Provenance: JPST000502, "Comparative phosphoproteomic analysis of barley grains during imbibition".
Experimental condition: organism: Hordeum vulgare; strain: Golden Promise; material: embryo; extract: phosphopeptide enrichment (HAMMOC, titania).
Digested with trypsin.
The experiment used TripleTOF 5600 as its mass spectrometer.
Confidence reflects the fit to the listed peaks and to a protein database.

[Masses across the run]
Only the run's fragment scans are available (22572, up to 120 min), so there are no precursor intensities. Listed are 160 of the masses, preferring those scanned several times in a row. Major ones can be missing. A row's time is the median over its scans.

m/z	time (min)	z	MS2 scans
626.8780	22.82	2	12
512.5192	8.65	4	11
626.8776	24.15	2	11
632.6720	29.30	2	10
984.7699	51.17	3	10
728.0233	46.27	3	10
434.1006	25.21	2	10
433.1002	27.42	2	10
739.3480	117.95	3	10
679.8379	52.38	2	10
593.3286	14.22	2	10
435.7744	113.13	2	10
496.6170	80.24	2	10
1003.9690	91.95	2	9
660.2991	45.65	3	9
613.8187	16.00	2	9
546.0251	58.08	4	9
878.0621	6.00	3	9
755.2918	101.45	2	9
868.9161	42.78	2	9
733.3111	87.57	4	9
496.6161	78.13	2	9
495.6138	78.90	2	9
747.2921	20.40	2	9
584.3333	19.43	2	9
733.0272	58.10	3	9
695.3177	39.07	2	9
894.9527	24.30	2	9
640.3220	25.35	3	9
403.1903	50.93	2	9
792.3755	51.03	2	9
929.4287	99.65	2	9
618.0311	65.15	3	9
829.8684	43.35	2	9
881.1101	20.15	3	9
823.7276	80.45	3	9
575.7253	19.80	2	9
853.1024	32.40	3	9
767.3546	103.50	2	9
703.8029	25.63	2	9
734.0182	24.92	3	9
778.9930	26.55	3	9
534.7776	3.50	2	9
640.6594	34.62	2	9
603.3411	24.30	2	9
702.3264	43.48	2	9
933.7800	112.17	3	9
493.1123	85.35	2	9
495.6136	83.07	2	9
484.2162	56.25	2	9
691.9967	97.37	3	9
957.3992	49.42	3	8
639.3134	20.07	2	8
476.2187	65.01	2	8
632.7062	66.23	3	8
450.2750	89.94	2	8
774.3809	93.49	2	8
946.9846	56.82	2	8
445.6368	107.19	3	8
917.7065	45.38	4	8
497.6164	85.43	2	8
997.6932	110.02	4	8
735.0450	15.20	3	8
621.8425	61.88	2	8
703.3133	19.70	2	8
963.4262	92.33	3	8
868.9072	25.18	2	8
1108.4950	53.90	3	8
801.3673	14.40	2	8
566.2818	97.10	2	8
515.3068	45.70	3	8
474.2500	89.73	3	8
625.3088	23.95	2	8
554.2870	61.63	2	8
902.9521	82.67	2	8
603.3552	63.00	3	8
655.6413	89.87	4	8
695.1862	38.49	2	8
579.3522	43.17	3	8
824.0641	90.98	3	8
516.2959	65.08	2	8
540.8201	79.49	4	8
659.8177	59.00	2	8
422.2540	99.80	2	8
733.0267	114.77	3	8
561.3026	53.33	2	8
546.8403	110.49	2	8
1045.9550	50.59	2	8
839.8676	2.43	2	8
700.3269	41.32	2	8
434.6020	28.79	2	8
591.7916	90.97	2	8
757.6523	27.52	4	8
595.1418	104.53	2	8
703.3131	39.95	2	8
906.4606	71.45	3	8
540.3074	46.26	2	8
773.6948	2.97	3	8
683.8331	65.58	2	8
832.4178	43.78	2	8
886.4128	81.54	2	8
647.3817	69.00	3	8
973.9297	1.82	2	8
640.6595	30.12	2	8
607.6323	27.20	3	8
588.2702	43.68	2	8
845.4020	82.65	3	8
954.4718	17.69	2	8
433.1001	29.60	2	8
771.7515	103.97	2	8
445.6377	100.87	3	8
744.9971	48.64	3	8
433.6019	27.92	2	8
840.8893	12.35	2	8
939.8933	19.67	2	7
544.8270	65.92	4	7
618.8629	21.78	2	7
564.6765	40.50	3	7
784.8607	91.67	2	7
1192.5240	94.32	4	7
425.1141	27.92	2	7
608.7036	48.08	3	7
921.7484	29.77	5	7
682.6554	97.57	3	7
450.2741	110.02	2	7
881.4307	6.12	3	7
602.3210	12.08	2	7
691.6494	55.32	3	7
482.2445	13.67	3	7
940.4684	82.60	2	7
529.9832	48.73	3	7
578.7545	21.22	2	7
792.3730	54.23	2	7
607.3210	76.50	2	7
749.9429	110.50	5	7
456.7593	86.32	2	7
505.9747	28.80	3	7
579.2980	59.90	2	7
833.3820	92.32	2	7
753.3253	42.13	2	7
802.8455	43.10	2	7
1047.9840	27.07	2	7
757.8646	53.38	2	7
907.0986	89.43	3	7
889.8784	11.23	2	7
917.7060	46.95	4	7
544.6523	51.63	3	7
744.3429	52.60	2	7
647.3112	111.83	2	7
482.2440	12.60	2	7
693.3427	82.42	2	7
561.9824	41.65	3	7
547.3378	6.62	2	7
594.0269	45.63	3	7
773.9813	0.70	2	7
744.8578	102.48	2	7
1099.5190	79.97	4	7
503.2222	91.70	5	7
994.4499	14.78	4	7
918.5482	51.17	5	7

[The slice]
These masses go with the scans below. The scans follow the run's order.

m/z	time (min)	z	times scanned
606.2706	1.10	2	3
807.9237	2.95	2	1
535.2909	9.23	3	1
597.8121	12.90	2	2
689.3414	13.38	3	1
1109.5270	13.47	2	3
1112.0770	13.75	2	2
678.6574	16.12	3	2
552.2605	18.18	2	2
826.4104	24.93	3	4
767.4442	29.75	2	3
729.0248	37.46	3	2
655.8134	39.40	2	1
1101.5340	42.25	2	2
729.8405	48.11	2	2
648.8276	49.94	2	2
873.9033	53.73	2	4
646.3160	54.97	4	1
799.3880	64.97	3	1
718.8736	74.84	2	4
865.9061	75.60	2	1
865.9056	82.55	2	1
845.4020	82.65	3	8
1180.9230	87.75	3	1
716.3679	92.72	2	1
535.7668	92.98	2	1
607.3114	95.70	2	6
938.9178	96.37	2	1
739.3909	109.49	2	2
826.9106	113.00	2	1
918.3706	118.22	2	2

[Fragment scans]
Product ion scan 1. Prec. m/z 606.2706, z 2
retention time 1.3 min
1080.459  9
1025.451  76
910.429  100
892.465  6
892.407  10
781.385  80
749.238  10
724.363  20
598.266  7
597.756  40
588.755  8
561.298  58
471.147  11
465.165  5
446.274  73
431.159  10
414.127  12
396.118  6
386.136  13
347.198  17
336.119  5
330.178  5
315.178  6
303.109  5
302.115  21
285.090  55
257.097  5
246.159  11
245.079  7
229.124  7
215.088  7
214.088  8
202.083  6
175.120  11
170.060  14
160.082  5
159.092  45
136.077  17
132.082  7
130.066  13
ID: WDEGYDVTAR
Confidence in the match: 99%
Peak identities:
- 910.429: y8
- 781.385: y7
- 1025.451: y9
- 446.274: y4
- 561.298: y5
- 159.092: immonium W
- 597.756: parent-NH3++
- 302.115: b2
- 724.363: y6
- 136.077: immonium Y
- 347.198: y3
- 175.120: y1
- 246.159: y2
- 431.159: b3
- 892.407: y8-H2O
- 245.079: DE internal
- 330.178: y3-NH3
- 465.165: DEGY internal
- 336.119: GYD internal

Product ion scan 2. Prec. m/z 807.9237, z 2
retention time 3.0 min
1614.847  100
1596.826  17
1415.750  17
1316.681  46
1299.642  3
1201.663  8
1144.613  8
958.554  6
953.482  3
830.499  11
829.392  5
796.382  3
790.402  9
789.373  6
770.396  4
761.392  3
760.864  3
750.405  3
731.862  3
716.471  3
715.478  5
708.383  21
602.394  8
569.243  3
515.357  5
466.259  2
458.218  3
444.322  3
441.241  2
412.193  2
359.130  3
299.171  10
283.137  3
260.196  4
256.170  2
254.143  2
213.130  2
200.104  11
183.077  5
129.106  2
ID: AQVN[Deamidated]GWQDLSAALLK
Confidence in the match: 99%
Peak identities:
- 1614.847: parent
- 1316.681: y12
- 708.383: y13++
- 1415.750: y13
- 200.104: b2
- 830.499: y8
- 299.171: b3
- 602.394: y6
- 1201.663: y11
- 958.554: y9
- 183.077: b2-NH3
- 515.357: y5
- 715.478: y7
- 260.196: y2
- 1299.642: y12-NH3
- 444.322: y4

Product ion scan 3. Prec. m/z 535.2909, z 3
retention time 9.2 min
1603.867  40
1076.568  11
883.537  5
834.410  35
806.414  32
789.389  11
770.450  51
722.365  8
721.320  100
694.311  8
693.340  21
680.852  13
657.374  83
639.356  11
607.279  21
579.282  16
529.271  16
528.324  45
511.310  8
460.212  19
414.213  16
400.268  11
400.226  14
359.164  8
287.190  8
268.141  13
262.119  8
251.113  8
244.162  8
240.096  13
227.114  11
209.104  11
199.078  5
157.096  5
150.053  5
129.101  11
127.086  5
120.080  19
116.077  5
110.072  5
ID: SRDTFNLLEQRPK
Confidence in the match: 99%
Peak identities:
- 721.320: b6
- 657.374: y5
- 770.450: y6
- 528.324: y4
- 834.410: b7
- 806.414: a7
- 607.279: b5
- 460.212: b4
- 120.080: immonium F
- 680.852: b11++
- 400.268: y3
- 129.101: y1-H2O
- 227.114: b2-NH3
- 639.356: y5-H2O
- 359.164: b3
- 244.162: y2
- 262.119: FN internal
- 883.537: y7

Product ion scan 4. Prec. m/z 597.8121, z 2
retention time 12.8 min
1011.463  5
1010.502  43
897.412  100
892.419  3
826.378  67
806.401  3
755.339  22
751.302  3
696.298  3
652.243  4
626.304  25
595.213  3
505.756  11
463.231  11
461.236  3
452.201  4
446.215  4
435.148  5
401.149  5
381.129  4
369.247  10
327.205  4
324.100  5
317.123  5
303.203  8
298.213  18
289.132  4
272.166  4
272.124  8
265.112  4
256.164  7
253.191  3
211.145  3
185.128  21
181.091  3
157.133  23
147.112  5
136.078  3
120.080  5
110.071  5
ID: ALIAAEYC[Carbamidomethyl]GVK
Confidence in the match: 99%
Peak identities:
- 897.412: y8
- 826.378: y7
- 1010.502: y9
- 626.304: y5
- 157.133: a2
- 755.339: y6
- 185.128: b2
- 298.213: b3
- 505.756: y9++
- 463.231: y4
- 369.247: b4
- 272.124: AAE internal
- 303.203: y3
- 256.164: IAA internal
- 324.100: YC[Carbamidomethyl] internal
- 147.112: y1
- 446.215: y4-NH3
- 136.078: immonium Y
- 892.419: b8

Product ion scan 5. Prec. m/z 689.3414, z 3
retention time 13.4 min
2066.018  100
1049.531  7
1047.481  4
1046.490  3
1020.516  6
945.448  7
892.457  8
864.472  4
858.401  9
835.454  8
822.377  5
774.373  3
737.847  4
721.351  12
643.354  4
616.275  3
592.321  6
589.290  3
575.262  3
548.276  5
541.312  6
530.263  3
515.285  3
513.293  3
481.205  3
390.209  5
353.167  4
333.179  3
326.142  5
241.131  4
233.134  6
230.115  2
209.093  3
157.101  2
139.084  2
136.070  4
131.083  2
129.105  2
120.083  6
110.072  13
ID: RELAAFFGQTSHETTGGTR
Confidence in the match: 99%
Peak identities:
- 110.072: immonium H
- 721.351: y7
- 858.401: y8
- 892.457: b8
- 835.454: b7
- 945.448: y9
- 1020.516: b9
- 541.312: b5
- 120.083: immonium F
- 390.209: y4
- 737.847: b13++
- 864.472: a8
- 616.275: y12++
- 1046.490: y10

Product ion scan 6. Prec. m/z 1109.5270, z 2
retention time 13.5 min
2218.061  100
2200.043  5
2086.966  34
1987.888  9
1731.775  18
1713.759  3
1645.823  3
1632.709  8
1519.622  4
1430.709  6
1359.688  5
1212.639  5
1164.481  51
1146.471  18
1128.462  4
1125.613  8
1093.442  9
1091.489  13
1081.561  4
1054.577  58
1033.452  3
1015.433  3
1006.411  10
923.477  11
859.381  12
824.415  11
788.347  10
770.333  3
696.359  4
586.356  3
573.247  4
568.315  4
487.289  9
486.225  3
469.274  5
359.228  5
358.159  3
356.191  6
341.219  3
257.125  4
ID: DLEQSSQAM[Oxidation]SAPEELVQQVL
Confidence in the match: 99%
Peak identities:
- 2218.061: parent
- 1054.577: y9
- 1164.481: b11
- 2086.966: b19
- 1731.775: b16
- 1146.471: b11-H2O
- 859.381: b8
- 1006.411: b9
- 788.347: b7
- 1987.888: b18
- 1093.442: b10
- 487.289: y4
- 1125.613: y10
- 1632.709: b15
- 356.191: VQQ internal
- 1430.709: y13
- 1212.639: y11
- 469.274: y4-H2O
- 359.228: y3
- 1359.688: y12
- 573.247: b5
- 696.359: PEELVQ internal
- 1519.622: b14
- 257.125: QQ internal
- 486.225: b4
- 1713.759: b16-H2O
- 586.356: y5
- 770.333: b7-H2O
- 358.159: b3
- 1645.823: y15
- 341.219: y3-H2O

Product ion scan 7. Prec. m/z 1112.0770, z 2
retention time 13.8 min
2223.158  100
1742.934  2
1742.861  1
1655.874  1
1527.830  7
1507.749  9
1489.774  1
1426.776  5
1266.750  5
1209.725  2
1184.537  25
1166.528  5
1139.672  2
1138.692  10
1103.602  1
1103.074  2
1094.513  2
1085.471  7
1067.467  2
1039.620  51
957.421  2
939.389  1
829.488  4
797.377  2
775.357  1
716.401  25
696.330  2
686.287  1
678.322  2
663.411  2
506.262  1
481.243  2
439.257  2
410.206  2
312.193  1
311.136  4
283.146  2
ID: FYVASQTC[Carbamidomethyl]GAVPLLPIEVMK
Confidence in the match: 99%
Peak identities:
- 2223.158: parent
- 1039.620: y9
- 1184.537: b11
- 716.401: y6
- 1138.692: y10
- 1507.749: b14
- 1527.830: y14
- 1085.471: b10
- 1166.528: b11-H2O
- 1266.750: y12
- 1426.776: y13
- 829.488: y7
- 311.136: b2
- 797.377: b7
- 678.322: b6-H2O
- 1209.725: y11
- 1067.467: b10-H2O
- 410.206: b3
- 696.330: b6
- 1742.934: y16
- 481.243: b4
- 439.257: PIEV internal
- 283.146: a2
- 957.421: b8
- 663.411: PLLPIE internal
- 1103.074: parent-H2O++
- 1655.874: y15
- 939.389: b8-H2O
- 506.262: y4
- 1489.774: b14-H2O

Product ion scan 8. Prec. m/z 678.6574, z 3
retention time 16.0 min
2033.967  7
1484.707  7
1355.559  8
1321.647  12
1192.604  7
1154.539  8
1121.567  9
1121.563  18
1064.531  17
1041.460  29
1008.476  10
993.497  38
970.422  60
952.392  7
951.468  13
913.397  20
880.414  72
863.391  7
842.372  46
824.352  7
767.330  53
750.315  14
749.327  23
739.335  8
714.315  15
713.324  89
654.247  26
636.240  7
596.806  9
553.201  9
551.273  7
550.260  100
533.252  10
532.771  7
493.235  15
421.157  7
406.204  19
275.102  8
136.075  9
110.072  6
ID: NEGHDTIILAGAEYGSGSSR
Confidence in the match: 99%
Peak identities:
- 550.260: y6
- 713.324: y7
- 880.414: b8
- 970.422: y10
- 767.330: b7
- 842.372: y8
- 993.497: b9
- 1041.460: y11
- 654.247: b6
- 749.327: b7-H2O
- 913.397: y9
- 406.204: y4
- 1121.563: b11
- 1064.531: b10
- 493.235: y5
- 750.315: b7-NH3
- 951.468: y19-H2O++
- 1321.647: b13
- 136.075: immonium Y
- 553.201: b5
- 596.806: b12++
- 1154.539: y12
- 739.335: a7
- 636.240: b6-H2O
- 1192.604: b12
- 532.771: b10++
- 863.391: b8-NH3
- 1484.707: b14
- 824.352: y8-H2O
- 110.072: immonium H

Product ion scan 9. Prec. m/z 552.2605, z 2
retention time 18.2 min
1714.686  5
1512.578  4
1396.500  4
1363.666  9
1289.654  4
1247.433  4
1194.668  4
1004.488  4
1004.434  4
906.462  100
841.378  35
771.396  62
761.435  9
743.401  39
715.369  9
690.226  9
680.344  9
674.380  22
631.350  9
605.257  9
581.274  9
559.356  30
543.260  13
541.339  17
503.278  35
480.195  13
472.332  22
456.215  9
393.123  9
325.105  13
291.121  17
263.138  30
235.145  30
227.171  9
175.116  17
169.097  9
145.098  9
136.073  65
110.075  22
ID: VYS[Phospho]DSALIR
Confidence in the match: 98%
Peak identities:
- 906.462: y8-H3PO4
- 136.073: immonium Y
- 743.401: y7-H3PO4
- 503.278: parent-H3PO4++
- 841.378: y7
- 263.138: b2
- 559.356: y5
- 235.145: a2
- 472.332: y4
- 674.380: y6
- 175.116: y1
- 541.339: y5-H2O
- 543.260: parent-H2O++
- 605.257: b6-H3PO4
- 1004.434: y8

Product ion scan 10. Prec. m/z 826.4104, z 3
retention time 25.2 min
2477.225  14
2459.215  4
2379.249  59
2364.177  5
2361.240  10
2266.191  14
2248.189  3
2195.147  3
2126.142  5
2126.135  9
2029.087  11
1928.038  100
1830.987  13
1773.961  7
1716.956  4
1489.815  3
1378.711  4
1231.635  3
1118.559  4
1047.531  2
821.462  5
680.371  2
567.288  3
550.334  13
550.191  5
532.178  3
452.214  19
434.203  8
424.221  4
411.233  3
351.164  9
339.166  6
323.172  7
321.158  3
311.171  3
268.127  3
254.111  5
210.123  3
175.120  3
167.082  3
ID: [Acetyl]-AAS[Phospho]PTPGGGGIGAILAAGDRDYLVR
Confidence in the match: 99%
Peak identities:
- 1928.038: y20
- 452.214: b5-H3PO4
- 2266.191: y24-H3PO4
- 2477.225: parent
- 550.334: y4
- 1830.987: y19
- 2029.087: y21
- 351.164: b4-H3PO4
- 2126.135: y22
- 1773.961: y18
- 550.191: b5
- 2364.177: y24
- 254.111: b3-H3PO4
- 821.462: y6
- 1716.956: y17
- 1118.559: y10-NH3
- 411.233: y6++
- 1489.815: y14
- 2195.147: y23-H3PO4
- 532.178: b5-H2O
- 175.120: y1
- 167.082: b2-H2O
- 1231.635: y11-NH3
- 1047.531: y9-NH3

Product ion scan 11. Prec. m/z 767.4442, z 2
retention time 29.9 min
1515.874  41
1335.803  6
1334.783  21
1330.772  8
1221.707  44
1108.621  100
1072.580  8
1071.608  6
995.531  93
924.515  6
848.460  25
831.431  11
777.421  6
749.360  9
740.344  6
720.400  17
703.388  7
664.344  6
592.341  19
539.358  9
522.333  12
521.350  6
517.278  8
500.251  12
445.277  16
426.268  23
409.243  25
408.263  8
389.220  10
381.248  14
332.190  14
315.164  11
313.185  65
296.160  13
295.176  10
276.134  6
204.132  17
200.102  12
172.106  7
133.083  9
ID: QALILFQQFLQGK
Confidence in the match: 99%
Peak identities:
- 1108.621: y9
- 995.531: y8
- 313.185: b3
- 1221.707: y10
- 409.243: b4-NH3
- 848.460: y7
- 426.268: b4
- 1334.783: y11
- 592.341: y5
- 720.400: y6
- 204.132: y2
- 445.277: y4
- 332.190: y3
- 296.160: b3-NH3
- 200.102: b2
- 522.333: b5-NH3
- 831.431: y7-NH3
- 315.164: y3-NH3
- 295.176: b3-H2O
- 389.220: LFQ internal
- 539.358: b5
- 408.263: b4-H2O
- 1330.772: b11
- 517.278: LFQQ internal
- 1072.580: b9-NH3
- 172.106: a2
- 703.388: y6-NH3
- 1071.608: b9-H2O
- 924.515: b8-H2O
- 521.350: b5-H2O
- 276.134: FQ internal

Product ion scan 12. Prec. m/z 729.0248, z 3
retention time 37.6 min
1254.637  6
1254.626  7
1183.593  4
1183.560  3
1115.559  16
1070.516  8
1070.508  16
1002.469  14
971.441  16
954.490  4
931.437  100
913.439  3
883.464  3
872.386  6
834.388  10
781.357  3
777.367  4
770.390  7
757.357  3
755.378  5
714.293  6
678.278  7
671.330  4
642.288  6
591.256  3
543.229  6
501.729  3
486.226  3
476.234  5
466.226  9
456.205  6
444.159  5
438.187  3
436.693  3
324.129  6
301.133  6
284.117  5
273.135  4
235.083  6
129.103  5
ID: NWKPGEC[Carbamidomethyl]VVIAPGVSDEEAK
Confidence in the match: 99%
Peak identities:
- 931.437: y9
- 971.441: b8
- 1070.508: b9
- 1115.559: y11
- 1002.469: y10
- 834.388: y8
- 466.226: y9++
- 1254.626: b11
- 872.386: b7
- 301.133: b2
- 642.288: PGEC[Carbamidomethyl]VV internal
- 476.234: y4
- 129.103: y1-H2O
- 1183.593: b10
- 273.135: a2
- 777.367: y7
- 486.226: b8++
- 913.439: y9-H2O
- 436.693: b7++
- 591.256: y5

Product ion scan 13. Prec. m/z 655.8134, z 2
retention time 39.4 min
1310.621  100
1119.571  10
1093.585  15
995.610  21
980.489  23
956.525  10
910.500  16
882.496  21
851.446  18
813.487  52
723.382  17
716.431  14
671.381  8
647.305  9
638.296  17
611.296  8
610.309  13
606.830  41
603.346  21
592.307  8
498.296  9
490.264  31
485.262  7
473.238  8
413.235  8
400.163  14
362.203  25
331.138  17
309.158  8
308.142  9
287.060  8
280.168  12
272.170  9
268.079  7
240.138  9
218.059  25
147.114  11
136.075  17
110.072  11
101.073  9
ID: GC[Carbamidomethyl]LS[Phospho]PLLQSQK
Confidence in the match: 99%
Peak identities:
- 1310.621: parent
- 813.487: y7
- 606.830: parent-H3PO4++
- 490.264: y4
- 218.059: b2
- 362.203: y3
- 980.489: y8
- 603.346: y5
- 882.496: y8-H3PO4
- 851.446: b8-H3PO4
- 331.138: b3
- 723.382: b7-H3PO4
- 1093.585: y9
- 716.431: y6
- 400.163: b4-H3PO4
- 610.309: b6-H3PO4
- 147.114: y1
- 498.296: y9-H3PO4++
- 647.305: parent-NH3++
- 473.238: y4-NH3

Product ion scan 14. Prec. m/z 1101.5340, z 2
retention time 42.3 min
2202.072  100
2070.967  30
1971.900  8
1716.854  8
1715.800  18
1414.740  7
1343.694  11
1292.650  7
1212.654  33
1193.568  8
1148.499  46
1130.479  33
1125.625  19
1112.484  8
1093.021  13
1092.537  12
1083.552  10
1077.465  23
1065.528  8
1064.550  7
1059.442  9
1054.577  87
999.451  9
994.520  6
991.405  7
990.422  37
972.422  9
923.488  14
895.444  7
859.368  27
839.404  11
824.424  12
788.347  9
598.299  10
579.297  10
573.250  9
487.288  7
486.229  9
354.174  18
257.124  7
Relative to scan 6, the neutral mass is about 15.99 Da lighter. Recurring here: that scan's b4, b5, b7, b8, y4, y9, y10 and y11. Moved by the same mass: scan 6's b9 to 990.422, b10 to 1077.465, b11 to 1148.499, b16 to 1715.800, b18 to 1971.900.
ID: DLEQSSQAMSAPEELVQQVL
Confidence in the match: 99%
Peak identities:
- 2202.072: parent
- 1054.577: y9
- 1148.499: b11
- 990.422: b9
- 1130.479: b11-H2O
- 1212.654: y11
- 2070.967: b19
- 859.368: b8
- 1077.465: b10
- 1125.625: y10
- 1715.800: b16
- 1093.021: parent-NH3++
- 1092.537: parent-H2O++
- 1343.694: y12
- 486.229: b4
- 573.250: b5
- 972.422: b9-H2O
- 788.347: b7
- 1059.442: b10-H2O
- 1971.900: b18
- 1716.854: y16
- 487.288: y4
- 1414.740: y13
- 257.124: QQ internal

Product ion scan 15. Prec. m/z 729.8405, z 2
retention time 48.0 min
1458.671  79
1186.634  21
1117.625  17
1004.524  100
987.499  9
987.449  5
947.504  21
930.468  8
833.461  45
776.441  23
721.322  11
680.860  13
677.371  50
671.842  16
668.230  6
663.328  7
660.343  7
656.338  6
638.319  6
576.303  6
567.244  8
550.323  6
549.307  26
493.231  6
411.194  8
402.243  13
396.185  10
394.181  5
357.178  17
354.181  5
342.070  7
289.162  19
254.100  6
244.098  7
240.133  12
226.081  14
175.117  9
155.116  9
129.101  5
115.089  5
ID: SSS[Phospho]IGNGVQFLNR
Confidence in the match: 65%
Other candidates: SS[Phospho]SIGNGVQFLNR 25%; S[Phospho]SSIGNGVQFLNR 10%
The site of the modification is ambiguous.
Peak identities, assuming the first:
- 1004.524: y9
- 1458.671: parent
- 677.371: y5
- 833.461: y7
- 549.307: y4
- 776.441: y6
- 1186.634: y11-H3PO4
- 947.504: y8
- 289.162: y2
- 357.178: b4-H3PO4
- 402.243: y3
- 721.322: parent-NH3++
- 987.499: y9-NH3
- 175.117: y1
- 930.468: y8-NH3
- 342.070: b3
- 660.343: y5-NH3

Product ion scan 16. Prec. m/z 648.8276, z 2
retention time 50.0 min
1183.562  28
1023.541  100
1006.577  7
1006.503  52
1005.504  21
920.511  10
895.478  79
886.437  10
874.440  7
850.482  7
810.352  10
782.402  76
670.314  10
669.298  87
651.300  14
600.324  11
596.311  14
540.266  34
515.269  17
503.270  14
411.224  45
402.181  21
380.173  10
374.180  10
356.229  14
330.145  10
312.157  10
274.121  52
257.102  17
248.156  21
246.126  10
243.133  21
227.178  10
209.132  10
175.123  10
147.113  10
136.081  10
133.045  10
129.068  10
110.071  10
ID: LC[Carbamidomethyl]QLLEEYTK
Confidence in the match: 99%
Peak identities:
- 1023.541: y8
- 669.298: y5
- 895.478: y7
- 782.402: y6
- 274.121: b2
- 1006.503: y8-NH3
- 411.224: y3
- 540.266: y4
- 1183.562: y9
- 243.133: LE internal
- 402.181: b3
- 515.269: b4
- 503.270: y8-H2O++
- 651.300: y5-H2O
- 133.045: immonium C(cam)
- 147.113: y1
- 227.178: LL internal
- 246.126: a2
- 374.180: a3
- 886.437: b7

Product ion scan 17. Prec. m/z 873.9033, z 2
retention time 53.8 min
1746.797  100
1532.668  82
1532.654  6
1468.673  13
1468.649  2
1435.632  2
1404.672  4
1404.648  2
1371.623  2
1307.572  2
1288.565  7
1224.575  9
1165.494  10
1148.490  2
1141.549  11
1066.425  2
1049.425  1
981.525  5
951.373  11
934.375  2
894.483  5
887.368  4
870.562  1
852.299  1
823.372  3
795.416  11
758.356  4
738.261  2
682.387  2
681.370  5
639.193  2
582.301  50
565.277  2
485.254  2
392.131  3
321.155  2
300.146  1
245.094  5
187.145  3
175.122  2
ID: TLPM[Oxidation]M[Oxidation]C[Carbamidomethyl]SVNVPFYR
Confidence in the match: 99%
Peak identities:
- 1746.797: parent
- 1532.668: y12
- 582.301: y4
- 1468.673: y12-CH4SO
- 795.416: y6
- 1141.549: y9
- 1165.494: b10
- 1224.575: y10-CH4SO
- 1288.565: y10
- 245.094: PM[Oxidation] internal
- 981.525: y8
- 894.483: y7
- 681.370: y5
- 187.145: a2
- 392.131: PM[Oxidation]M[Oxidation] internal
- 823.372: y13++
- 485.254: y3
- 175.122: y1
- 1148.490: b10-NH3
- 738.261: PM[Oxidation]M[Oxidation]C[Carbamidomethyl]SV internal
- 1371.623: y11-CH4SO
- 565.277: y4-NH3
- 1435.632: y11
- 1066.425: b9
- 321.155: y2-NH3
- 639.193: PM[Oxidation]M[Oxidation]C[Carbamidomethyl]S internal
- 934.375: b8-H2O
- 1049.425: b9-NH3

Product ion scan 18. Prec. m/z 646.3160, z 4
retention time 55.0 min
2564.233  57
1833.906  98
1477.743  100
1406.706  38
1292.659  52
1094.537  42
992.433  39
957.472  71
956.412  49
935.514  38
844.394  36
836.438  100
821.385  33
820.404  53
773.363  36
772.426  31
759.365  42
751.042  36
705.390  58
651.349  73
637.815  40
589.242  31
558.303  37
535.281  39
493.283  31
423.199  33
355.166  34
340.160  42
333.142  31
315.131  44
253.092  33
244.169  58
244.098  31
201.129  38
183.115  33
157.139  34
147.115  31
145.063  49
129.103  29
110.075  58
ID: SGSTTDSLGDALALAQHHDAVTGTEK
Confidence in the match: 90%
Peak identities:
- 1477.743: y14
- 1833.906: y18
- 957.472: y9
- 705.390: y7
- 110.075: immonium H
- 820.404: y8
- 145.063: b2
- 315.131: b4-H2O
- 1094.537: y10
- 992.433: b11
- 535.281: y5
- 1406.706: y13
- 147.115: y1
- 244.098: GDA internal
- 333.142: b4
- 129.103: y1-H2O

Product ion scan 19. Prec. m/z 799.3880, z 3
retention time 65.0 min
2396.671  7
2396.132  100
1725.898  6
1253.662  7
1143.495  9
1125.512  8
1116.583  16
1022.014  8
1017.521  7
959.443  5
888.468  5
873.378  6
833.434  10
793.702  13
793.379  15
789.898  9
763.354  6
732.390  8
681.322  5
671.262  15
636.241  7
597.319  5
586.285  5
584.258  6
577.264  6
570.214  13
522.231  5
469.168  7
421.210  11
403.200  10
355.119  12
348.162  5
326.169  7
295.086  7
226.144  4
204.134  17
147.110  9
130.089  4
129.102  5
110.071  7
ID: KYEPTIGVEVHPLDFTTNC[Trioxidation]GK
Confidence in the match: 90%
Peak identities:
- 2396.132: parent
- 204.134: y2
- 1116.583: b10
- 671.262: y6
- 793.379: parent-H2O+++
- 793.702: parent-NH3+++
- 570.214: y5
- 355.119: y3
- 421.210: b3
- 403.200: b3-H2O
- 789.898: b14++
- 147.110: y1
- 1143.495: y10
- 1125.512: b20++
- 732.390: b6
- 1253.662: b11
- 1017.521: b9
- 110.071: immonium H
- 326.169: PLD internal
- 469.168: y4
- 1725.898: b15
- 129.102: y1-H2O
- 597.319: PTIGVE internal
- 681.322: y12-H2O++
- 888.468: b8
- 130.089: y1-NH3

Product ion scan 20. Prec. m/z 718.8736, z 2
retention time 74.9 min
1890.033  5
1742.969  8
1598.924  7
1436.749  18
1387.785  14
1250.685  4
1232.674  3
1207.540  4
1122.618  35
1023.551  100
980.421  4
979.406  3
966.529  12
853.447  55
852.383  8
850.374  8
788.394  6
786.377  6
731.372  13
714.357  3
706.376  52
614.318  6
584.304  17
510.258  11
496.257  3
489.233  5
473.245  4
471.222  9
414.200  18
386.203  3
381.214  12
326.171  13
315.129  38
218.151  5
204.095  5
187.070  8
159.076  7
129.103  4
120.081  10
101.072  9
ID: DAQVGLFPVEYAK
Confidence in the match: 99%
Peak identities:
- 1023.551: y9
- 853.447: y7
- 706.376: y6
- 315.129: b3
- 1122.618: y10
- 414.200: b4
- 1436.749: parent
- 584.304: b6
- 731.372: b7
- 326.171: PVE internal
- 966.529: y8
- 381.214: y3
- 510.258: y4
- 120.081: immonium F
- 101.072: immonium Q
- 471.222: b5
- 187.070: b2
- 159.076: a2
- 489.233: PVEY internal
- 218.151: y2
- 1250.685: y11
- 129.103: y1-H2O
- 1232.674: y11-H2O
- 386.203: a4

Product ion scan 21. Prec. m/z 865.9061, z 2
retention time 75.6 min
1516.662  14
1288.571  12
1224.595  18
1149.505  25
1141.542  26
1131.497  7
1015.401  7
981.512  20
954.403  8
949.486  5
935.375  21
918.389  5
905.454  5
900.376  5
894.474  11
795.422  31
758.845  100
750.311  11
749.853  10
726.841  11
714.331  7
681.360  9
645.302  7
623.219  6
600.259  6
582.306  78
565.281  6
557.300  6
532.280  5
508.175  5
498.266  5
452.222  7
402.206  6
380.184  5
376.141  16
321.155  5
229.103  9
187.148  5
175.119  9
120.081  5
Compared with scan 17, the neutral mass is about 15.99 Da lighter. Recurring here: that scan's y1, y4, y5, y6, y7, y8, y9 and y10. Moved by the same mass: that scan's b10 to 1149.505, y12 to 1516.662.
ID: TLPMM[Oxidation]C[Carbamidomethyl]SVNVPFYR
Confidence in the match: 98%
Peak identities:
- 758.845: y12++
- 582.306: y4
- 795.422: y6
- 1141.542: y9
- 1149.505: b10
- 981.512: y8
- 1516.662: y12
- 1288.571: y10
- 750.311: b6
- 726.841: y12-CH4SO++
- 894.474: y7
- 175.119: y1
- 681.360: y5
- 1131.497: b10-H2O
- 565.281: y4-NH3
- 120.081: immonium F
- 321.155: y2-NH3
- 918.389: b8-H2O

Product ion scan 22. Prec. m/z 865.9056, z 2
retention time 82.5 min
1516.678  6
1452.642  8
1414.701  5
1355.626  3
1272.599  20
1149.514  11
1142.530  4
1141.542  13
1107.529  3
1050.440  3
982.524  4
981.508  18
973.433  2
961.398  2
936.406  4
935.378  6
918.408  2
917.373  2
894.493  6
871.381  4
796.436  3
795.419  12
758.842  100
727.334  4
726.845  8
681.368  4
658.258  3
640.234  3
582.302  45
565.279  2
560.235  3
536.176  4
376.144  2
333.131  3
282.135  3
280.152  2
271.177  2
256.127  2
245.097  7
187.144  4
The same precursor as scan 21, but 7 min later. A modification may sit on another residue here, which would move the fragments between the two sites. Recurring here: that scan's y4, y5, y6, y7, y8, y9, y12 and y12++.
ID: TLPM[Oxidation]MC[Carbamidomethyl]SVNVPFYR
Confidence in the match: 98%
Peak identities:
- 758.842: y12++
- 582.302: y4
- 1272.599: y10
- 981.508: y8
- 1141.542: y9
- 795.419: y6
- 1149.514: b10
- 726.845: y12-CH4SO++
- 245.097: PM[Oxidation] internal
- 894.493: y7
- 1516.678: y12
- 936.406: b8
- 681.368: y5
- 187.144: a2
- 1050.440: b9
- 1355.626: y11-CH4SO
- 565.279: y4-NH3

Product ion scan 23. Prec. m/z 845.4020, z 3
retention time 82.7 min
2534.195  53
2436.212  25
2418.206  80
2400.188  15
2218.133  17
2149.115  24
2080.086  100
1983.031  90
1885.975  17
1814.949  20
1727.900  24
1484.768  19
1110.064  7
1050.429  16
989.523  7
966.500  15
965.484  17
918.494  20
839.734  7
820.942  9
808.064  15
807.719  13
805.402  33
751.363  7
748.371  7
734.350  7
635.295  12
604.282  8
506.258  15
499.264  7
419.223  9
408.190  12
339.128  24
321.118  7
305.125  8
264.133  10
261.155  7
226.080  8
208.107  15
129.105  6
ID: [Acetyl]-ASSS[Phospho]PPASSRPPGPFALGLESSANK
Confidence in the match: 70%
Other candidates: [Acetyl]-ASS[Phospho]SPPASSRPPGPFALGLESSANK 15%; [Acetyl]-AS[Phospho]SSPPASSRPPGPFALGLESSANK 15%
The site of the modification is ambiguous.
Peak identities, assuming the first:
- 2080.086: y21
- 1983.031: y20
- 2534.195: parent
- 805.402: y8
- 1727.900: y17
- 2149.115: y22-H3PO4
- 1814.949: y18
- 918.494: y9
- 1484.768: y15
- 1885.975: y19
- 1050.429: b10
- 506.258: y5
- 807.719: y24+++
- 635.295: y6
- 419.223: y4
- 820.942: y16++
- 839.734: parent-NH3+++
- 261.155: y2
- 748.371: y7
- 989.523: y10
- 499.264: PASSR internal

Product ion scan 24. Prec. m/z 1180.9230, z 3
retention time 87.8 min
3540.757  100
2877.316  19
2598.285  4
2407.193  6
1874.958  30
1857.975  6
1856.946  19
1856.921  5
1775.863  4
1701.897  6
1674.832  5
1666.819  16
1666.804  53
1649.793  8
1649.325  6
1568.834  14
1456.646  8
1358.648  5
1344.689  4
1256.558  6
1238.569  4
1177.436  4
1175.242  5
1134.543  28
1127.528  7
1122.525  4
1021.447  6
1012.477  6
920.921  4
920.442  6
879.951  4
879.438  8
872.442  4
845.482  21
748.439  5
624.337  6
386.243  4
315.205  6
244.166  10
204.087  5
ID: IHVSENPEDIPISTAATVPITVEDS[Phospho]PPPPAAAPK
Confidence in the match: 90%
Peak identities:
- 3540.757: parent
- 1666.804: y16
- 1874.958: b18
- 1134.543: b10
- 845.482: y9
- 1856.946: b18-H2O
- 1568.834: y16-H3PO4
- 244.166: y2
- 1649.793: y16-NH3
- 1456.646: y14
- 879.438: b17-H2O++
- 1127.528: y11
- 1012.477: y10
- 1256.558: y12
- 1649.325: b32++
- 2407.193: y24
- 315.205: y3
- 1021.447: b9
- 1175.242: parent-NH3+++
- 1674.832: b16
- 748.439: y8
- 1344.689: b12
- 2598.285: b25-H3PO4
- 386.243: y4
- 1775.863: b17
- 1238.569: y12-H2O

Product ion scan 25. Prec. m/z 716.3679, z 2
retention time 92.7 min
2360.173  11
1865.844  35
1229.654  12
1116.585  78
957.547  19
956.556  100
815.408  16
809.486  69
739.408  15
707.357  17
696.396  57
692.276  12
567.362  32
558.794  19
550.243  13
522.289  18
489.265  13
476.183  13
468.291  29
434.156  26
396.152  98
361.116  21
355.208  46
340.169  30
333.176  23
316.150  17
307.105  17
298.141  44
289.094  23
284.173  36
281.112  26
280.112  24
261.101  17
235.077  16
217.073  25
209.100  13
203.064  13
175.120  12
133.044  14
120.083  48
ID: DSLC[Carbamidomethyl]FIEVIAHK
Confidence in the match: 99%
Peak identities:
- 956.556: y8
- 1116.585: y9
- 809.486: y7
- 696.396: y6
- 120.083: immonium F
- 355.208: y3
- 298.141: b3-H2O
- 284.173: y2
- 567.362: y5
- 468.291: y4
- 558.794: y9++
- 707.357: parent-H2O++
- 316.150: b3
- 133.044: immonium C(cam)
- 476.183: b4
- 203.064: b2
- 1229.654: y10

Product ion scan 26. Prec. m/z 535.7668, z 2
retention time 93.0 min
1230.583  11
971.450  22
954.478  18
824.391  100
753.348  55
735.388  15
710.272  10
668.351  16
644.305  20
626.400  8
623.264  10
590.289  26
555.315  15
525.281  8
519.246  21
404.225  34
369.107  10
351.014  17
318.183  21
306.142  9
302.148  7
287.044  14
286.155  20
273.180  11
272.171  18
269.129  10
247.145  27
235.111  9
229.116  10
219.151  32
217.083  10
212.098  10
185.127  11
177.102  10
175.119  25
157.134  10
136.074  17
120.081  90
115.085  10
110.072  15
ID: VFAYADTQR
Confidence in the match: 99%
Peak identities:
- 824.391: y7
- 120.081: immonium F
- 753.348: y6
- 404.225: y3
- 219.151: a2
- 247.145: b2
- 590.289: y5
- 175.119: y1
- 971.450: y8
- 519.246: y4
- 318.183: b3
- 286.155: y2-NH3
- 136.074: immonium Y
- 217.083: DT internal

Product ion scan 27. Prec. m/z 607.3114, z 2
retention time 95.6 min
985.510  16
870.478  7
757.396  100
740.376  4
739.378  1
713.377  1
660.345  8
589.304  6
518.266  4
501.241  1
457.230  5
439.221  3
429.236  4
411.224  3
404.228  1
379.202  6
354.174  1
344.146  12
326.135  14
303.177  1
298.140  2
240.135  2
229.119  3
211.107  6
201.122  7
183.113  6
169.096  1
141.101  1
ID: EVDLPAANTGAR
Confidence in the match: 99%
Peak identities:
- 757.396: y8
- 985.510: y10
- 326.135: b3-H2O
- 344.146: b3
- 660.345: y7
- 201.122: a2
- 870.478: y9
- 211.107: b2-H2O
- 379.202: y8++
- 589.304: y6
- 457.230: b4
- 518.266: y5
- 429.236: a4
- 740.376: y8-NH3
- 439.221: b4-H2O
- 229.119: b2
- 240.135: PAA internal
- 169.096: PA internal
- 404.228: y4
- 303.177: y3
- 501.241: y5-NH3
- 739.378: y8-H2O
- 141.101: PA-CO internal

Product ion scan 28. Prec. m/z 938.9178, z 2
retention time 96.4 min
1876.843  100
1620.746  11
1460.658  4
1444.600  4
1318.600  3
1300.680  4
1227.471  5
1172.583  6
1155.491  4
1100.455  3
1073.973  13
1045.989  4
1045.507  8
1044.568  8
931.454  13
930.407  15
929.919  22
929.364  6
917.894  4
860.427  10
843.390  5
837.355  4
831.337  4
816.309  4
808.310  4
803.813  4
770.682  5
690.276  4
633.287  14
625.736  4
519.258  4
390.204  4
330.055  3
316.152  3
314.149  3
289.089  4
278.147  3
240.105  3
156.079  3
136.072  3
ID: QQC[Carbamidomethyl]C[Carbamidomethyl]QQLANINEQSR
Confidence in the match: 90%
Peak identities:
- 1876.843: parent
- 929.919: parent-H2O++
- 930.407: parent-NH3++
- 633.287: y5
- 931.454: y8
- 1620.746: y13
- 860.427: y7
- 929.364: b7-NH3
- 1172.583: y10
- 843.390: y7-NH3
- 390.204: y3
- 519.258: y4
- 1300.680: y11

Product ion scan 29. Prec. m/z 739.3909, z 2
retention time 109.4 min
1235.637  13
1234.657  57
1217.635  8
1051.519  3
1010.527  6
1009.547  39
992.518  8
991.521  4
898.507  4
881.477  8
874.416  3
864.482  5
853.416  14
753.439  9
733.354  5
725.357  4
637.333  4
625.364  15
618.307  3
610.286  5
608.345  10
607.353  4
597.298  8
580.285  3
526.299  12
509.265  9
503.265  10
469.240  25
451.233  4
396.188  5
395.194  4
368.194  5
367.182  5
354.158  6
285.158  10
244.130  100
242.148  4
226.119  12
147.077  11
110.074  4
ID: QGVQIVQQQPQPQ
Confidence in the match: 99%
Peak identities:
- 244.130: y2
- 1234.657: b11
- 1009.547: b9
- 469.240: y4
- 625.364: b6
- 853.416: y7
- 226.119: y2-H2O
- 526.299: b5
- 147.077: y1
- 608.345: b6-NH3
- 285.158: b3
- 509.265: b5-NH3
- 753.439: b7
- 881.477: b8
- 992.518: b9-NH3
- 1217.635: b11-NH3
- 597.298: y5
- 396.188: b4-NH3
- 725.357: y6
- 242.148: QI internal
- 607.353: b6-H2O
- 451.233: y4-H2O
- 991.521: b9-H2O

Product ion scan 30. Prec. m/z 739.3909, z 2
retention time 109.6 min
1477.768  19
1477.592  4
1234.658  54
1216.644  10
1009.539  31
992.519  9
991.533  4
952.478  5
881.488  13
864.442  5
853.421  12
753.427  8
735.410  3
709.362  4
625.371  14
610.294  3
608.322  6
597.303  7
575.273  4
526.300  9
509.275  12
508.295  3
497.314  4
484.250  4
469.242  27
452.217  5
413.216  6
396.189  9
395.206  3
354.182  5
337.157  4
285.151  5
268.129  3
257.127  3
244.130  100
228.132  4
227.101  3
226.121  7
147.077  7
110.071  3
Same precursor as scan 29 and at about the same time. Shared peaks include scan 29's b8, b9, b11, y1, y2, y4, y5 and y7.
ID: QGVQIVQQQPQPQ
Confidence in the match: 99%
Peak identities:
- 244.130: y2
- 1234.658: b11
- 1009.539: b9
- 469.242: y4
- 625.371: b6
- 881.488: b8
- 853.421: y7
- 509.275: b5-NH3
- 1216.644: b11-H2O
- 526.300: b5
- 396.189: b4-NH3
- 992.519: b9-NH3
- 753.427: b7
- 226.121: y2-H2O
- 597.303: y5
- 147.077: y1
- 413.216: b4
- 952.478: y8
- 452.217: y4-NH3
- 991.533: b9-H2O
- 484.250: VQQQ internal
- 257.127: QQ internal
- 227.101: y2-NH3
- 508.295: b5-H2O
- 735.410: b7-H2O
- 395.206: b4-H2O
- 268.129: b3-NH3

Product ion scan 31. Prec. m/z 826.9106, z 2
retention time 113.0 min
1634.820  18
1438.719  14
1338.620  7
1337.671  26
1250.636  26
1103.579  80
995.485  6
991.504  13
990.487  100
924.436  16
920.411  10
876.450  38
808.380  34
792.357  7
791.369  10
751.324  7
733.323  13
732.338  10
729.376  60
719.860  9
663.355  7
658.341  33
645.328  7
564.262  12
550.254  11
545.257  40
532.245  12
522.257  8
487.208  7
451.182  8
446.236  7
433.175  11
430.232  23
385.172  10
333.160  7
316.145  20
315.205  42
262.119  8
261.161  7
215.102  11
ID: VDTSFLNFAIDDPAK
Confidence in the match: 99%
Peak identities:
- 990.487: y9
- 1103.579: y10
- 729.376: y7
- 315.205: y3
- 545.257: y5
- 876.450: y8
- 658.341: y6
- 1337.671: y12
- 1250.636: y11
- 430.232: y4
- 316.145: b3
- 924.436: b8
- 1438.719: y13
- 532.245: b5-H2O
- 215.102: b2
- 550.254: b5
- 385.172: b4-H2O
- 719.860: y13++
- 451.182: DTSF internal
- 262.119: NF internal
- 522.257: a5
- 1338.620: b12
- 446.236: LNFA internal
- 261.161: FL internal
- 645.328: b6-H2O
- 995.485: b9

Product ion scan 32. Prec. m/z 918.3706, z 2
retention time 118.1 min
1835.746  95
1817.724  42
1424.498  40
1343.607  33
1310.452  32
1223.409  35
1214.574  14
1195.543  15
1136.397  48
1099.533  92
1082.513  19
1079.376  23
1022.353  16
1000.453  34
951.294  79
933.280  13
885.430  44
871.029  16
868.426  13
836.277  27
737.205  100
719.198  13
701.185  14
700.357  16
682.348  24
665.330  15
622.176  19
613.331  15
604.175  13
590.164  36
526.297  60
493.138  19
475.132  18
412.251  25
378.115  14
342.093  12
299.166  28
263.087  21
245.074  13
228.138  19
ID: LNALNSSGGADVDEDDDE
Confidence in the match: 99%
Peak identities:
- 737.205: y6
- 1835.746: parent
- 1099.533: b12
- 951.294: y8
- 526.297: b5
- 1136.397: y11
- 885.430: b10
- 1424.498: y14
- 1223.409: y12
- 1000.453: b11
- 1343.607: b14
- 1310.452: y13
- 299.166: b3
- 836.277: y7
- 412.251: b4
- 682.348: b7-H2O
- 1079.376: y10
- 263.087: y2
- 228.138: b2
- 622.176: y5
- 493.138: y4
- 1082.513: b12-NH3
- 475.132: y4-H2O
- 700.357: b7
- 1022.353: y9
- 613.331: b6
- 378.115: y3
- 1214.574: b13
- 933.280: y8-H2O
- 604.175: y5-H2O
- 868.426: b10-NH3
- 245.074: y2-H2O
- 719.198: y6-H2O

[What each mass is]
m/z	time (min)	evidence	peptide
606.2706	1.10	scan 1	WDEGYDVTAR
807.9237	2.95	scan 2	AQVN[Deamidated]GWQDLSAALLK
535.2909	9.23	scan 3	SRDTFNLLEQRPK
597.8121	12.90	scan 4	ALIAAEYC[Carbamidomethyl]GVK
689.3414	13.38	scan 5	RELAAFFGQTSHETTGGTR
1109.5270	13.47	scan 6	DLEQSSQAM[Oxidation]SAPEELVQQVL
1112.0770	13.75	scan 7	FYVASQTC[Carbamidomethyl]GAVPLLPIEVMK
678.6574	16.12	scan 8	NEGHDTIILAGAEYGSGSSR
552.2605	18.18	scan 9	VYS[Phospho]DSALIR
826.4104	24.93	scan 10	[Acetyl]-AAS[Phospho]PTPGGGGIGAILAAGDRDYLVR
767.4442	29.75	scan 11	QALILFQQFLQGK
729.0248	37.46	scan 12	NWKPGEC[Carbamidomethyl]VVIAPGVSDEEAK
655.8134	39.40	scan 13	GC[Carbamidomethyl]LS[Phospho]PLLQSQK
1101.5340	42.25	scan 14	DLEQSSQAMSAPEELVQQVL
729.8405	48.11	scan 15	SSS[Phospho]IGNGVQFLNR (site uncertain)
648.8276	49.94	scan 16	LC[Carbamidomethyl]QLLEEYTK
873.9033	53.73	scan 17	TLPM[Oxidation]M[Oxidation]C[Carbamidomethyl]SVNVPFYR
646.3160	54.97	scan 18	SGSTTDSLGDALALAQHHDAVTGTEK
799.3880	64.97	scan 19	KYEPTIGVEVHPLDFTTNC[Trioxidation]GK
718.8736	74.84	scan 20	DAQVGLFPVEYAK
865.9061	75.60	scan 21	TLPMM[Oxidation]C[Carbamidomethyl]SVNVPFYR
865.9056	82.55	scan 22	TLPM[Oxidation]MC[Carbamidomethyl]SVNVPFYR
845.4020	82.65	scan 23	[Acetyl]-ASSS[Phospho]PPASSRPPGPFALGLESSANK (site uncertain)
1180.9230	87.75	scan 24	IHVSENPEDIPISTAATVPITVEDS[Phospho]PPPPAAAPK
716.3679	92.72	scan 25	DSLC[Carbamidomethyl]FIEVIAHK
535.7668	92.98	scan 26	VFAYADTQR
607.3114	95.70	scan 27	EVDLPAANTGAR
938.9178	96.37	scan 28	QQC[Carbamidomethyl]C[Carbamidomethyl]QQLANINEQSR
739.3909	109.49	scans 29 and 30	QGVQIVQQQPQPQ
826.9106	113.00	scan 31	VDTSFLNFAIDDPAK
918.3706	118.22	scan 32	LNALNSSGGADVDEDDDE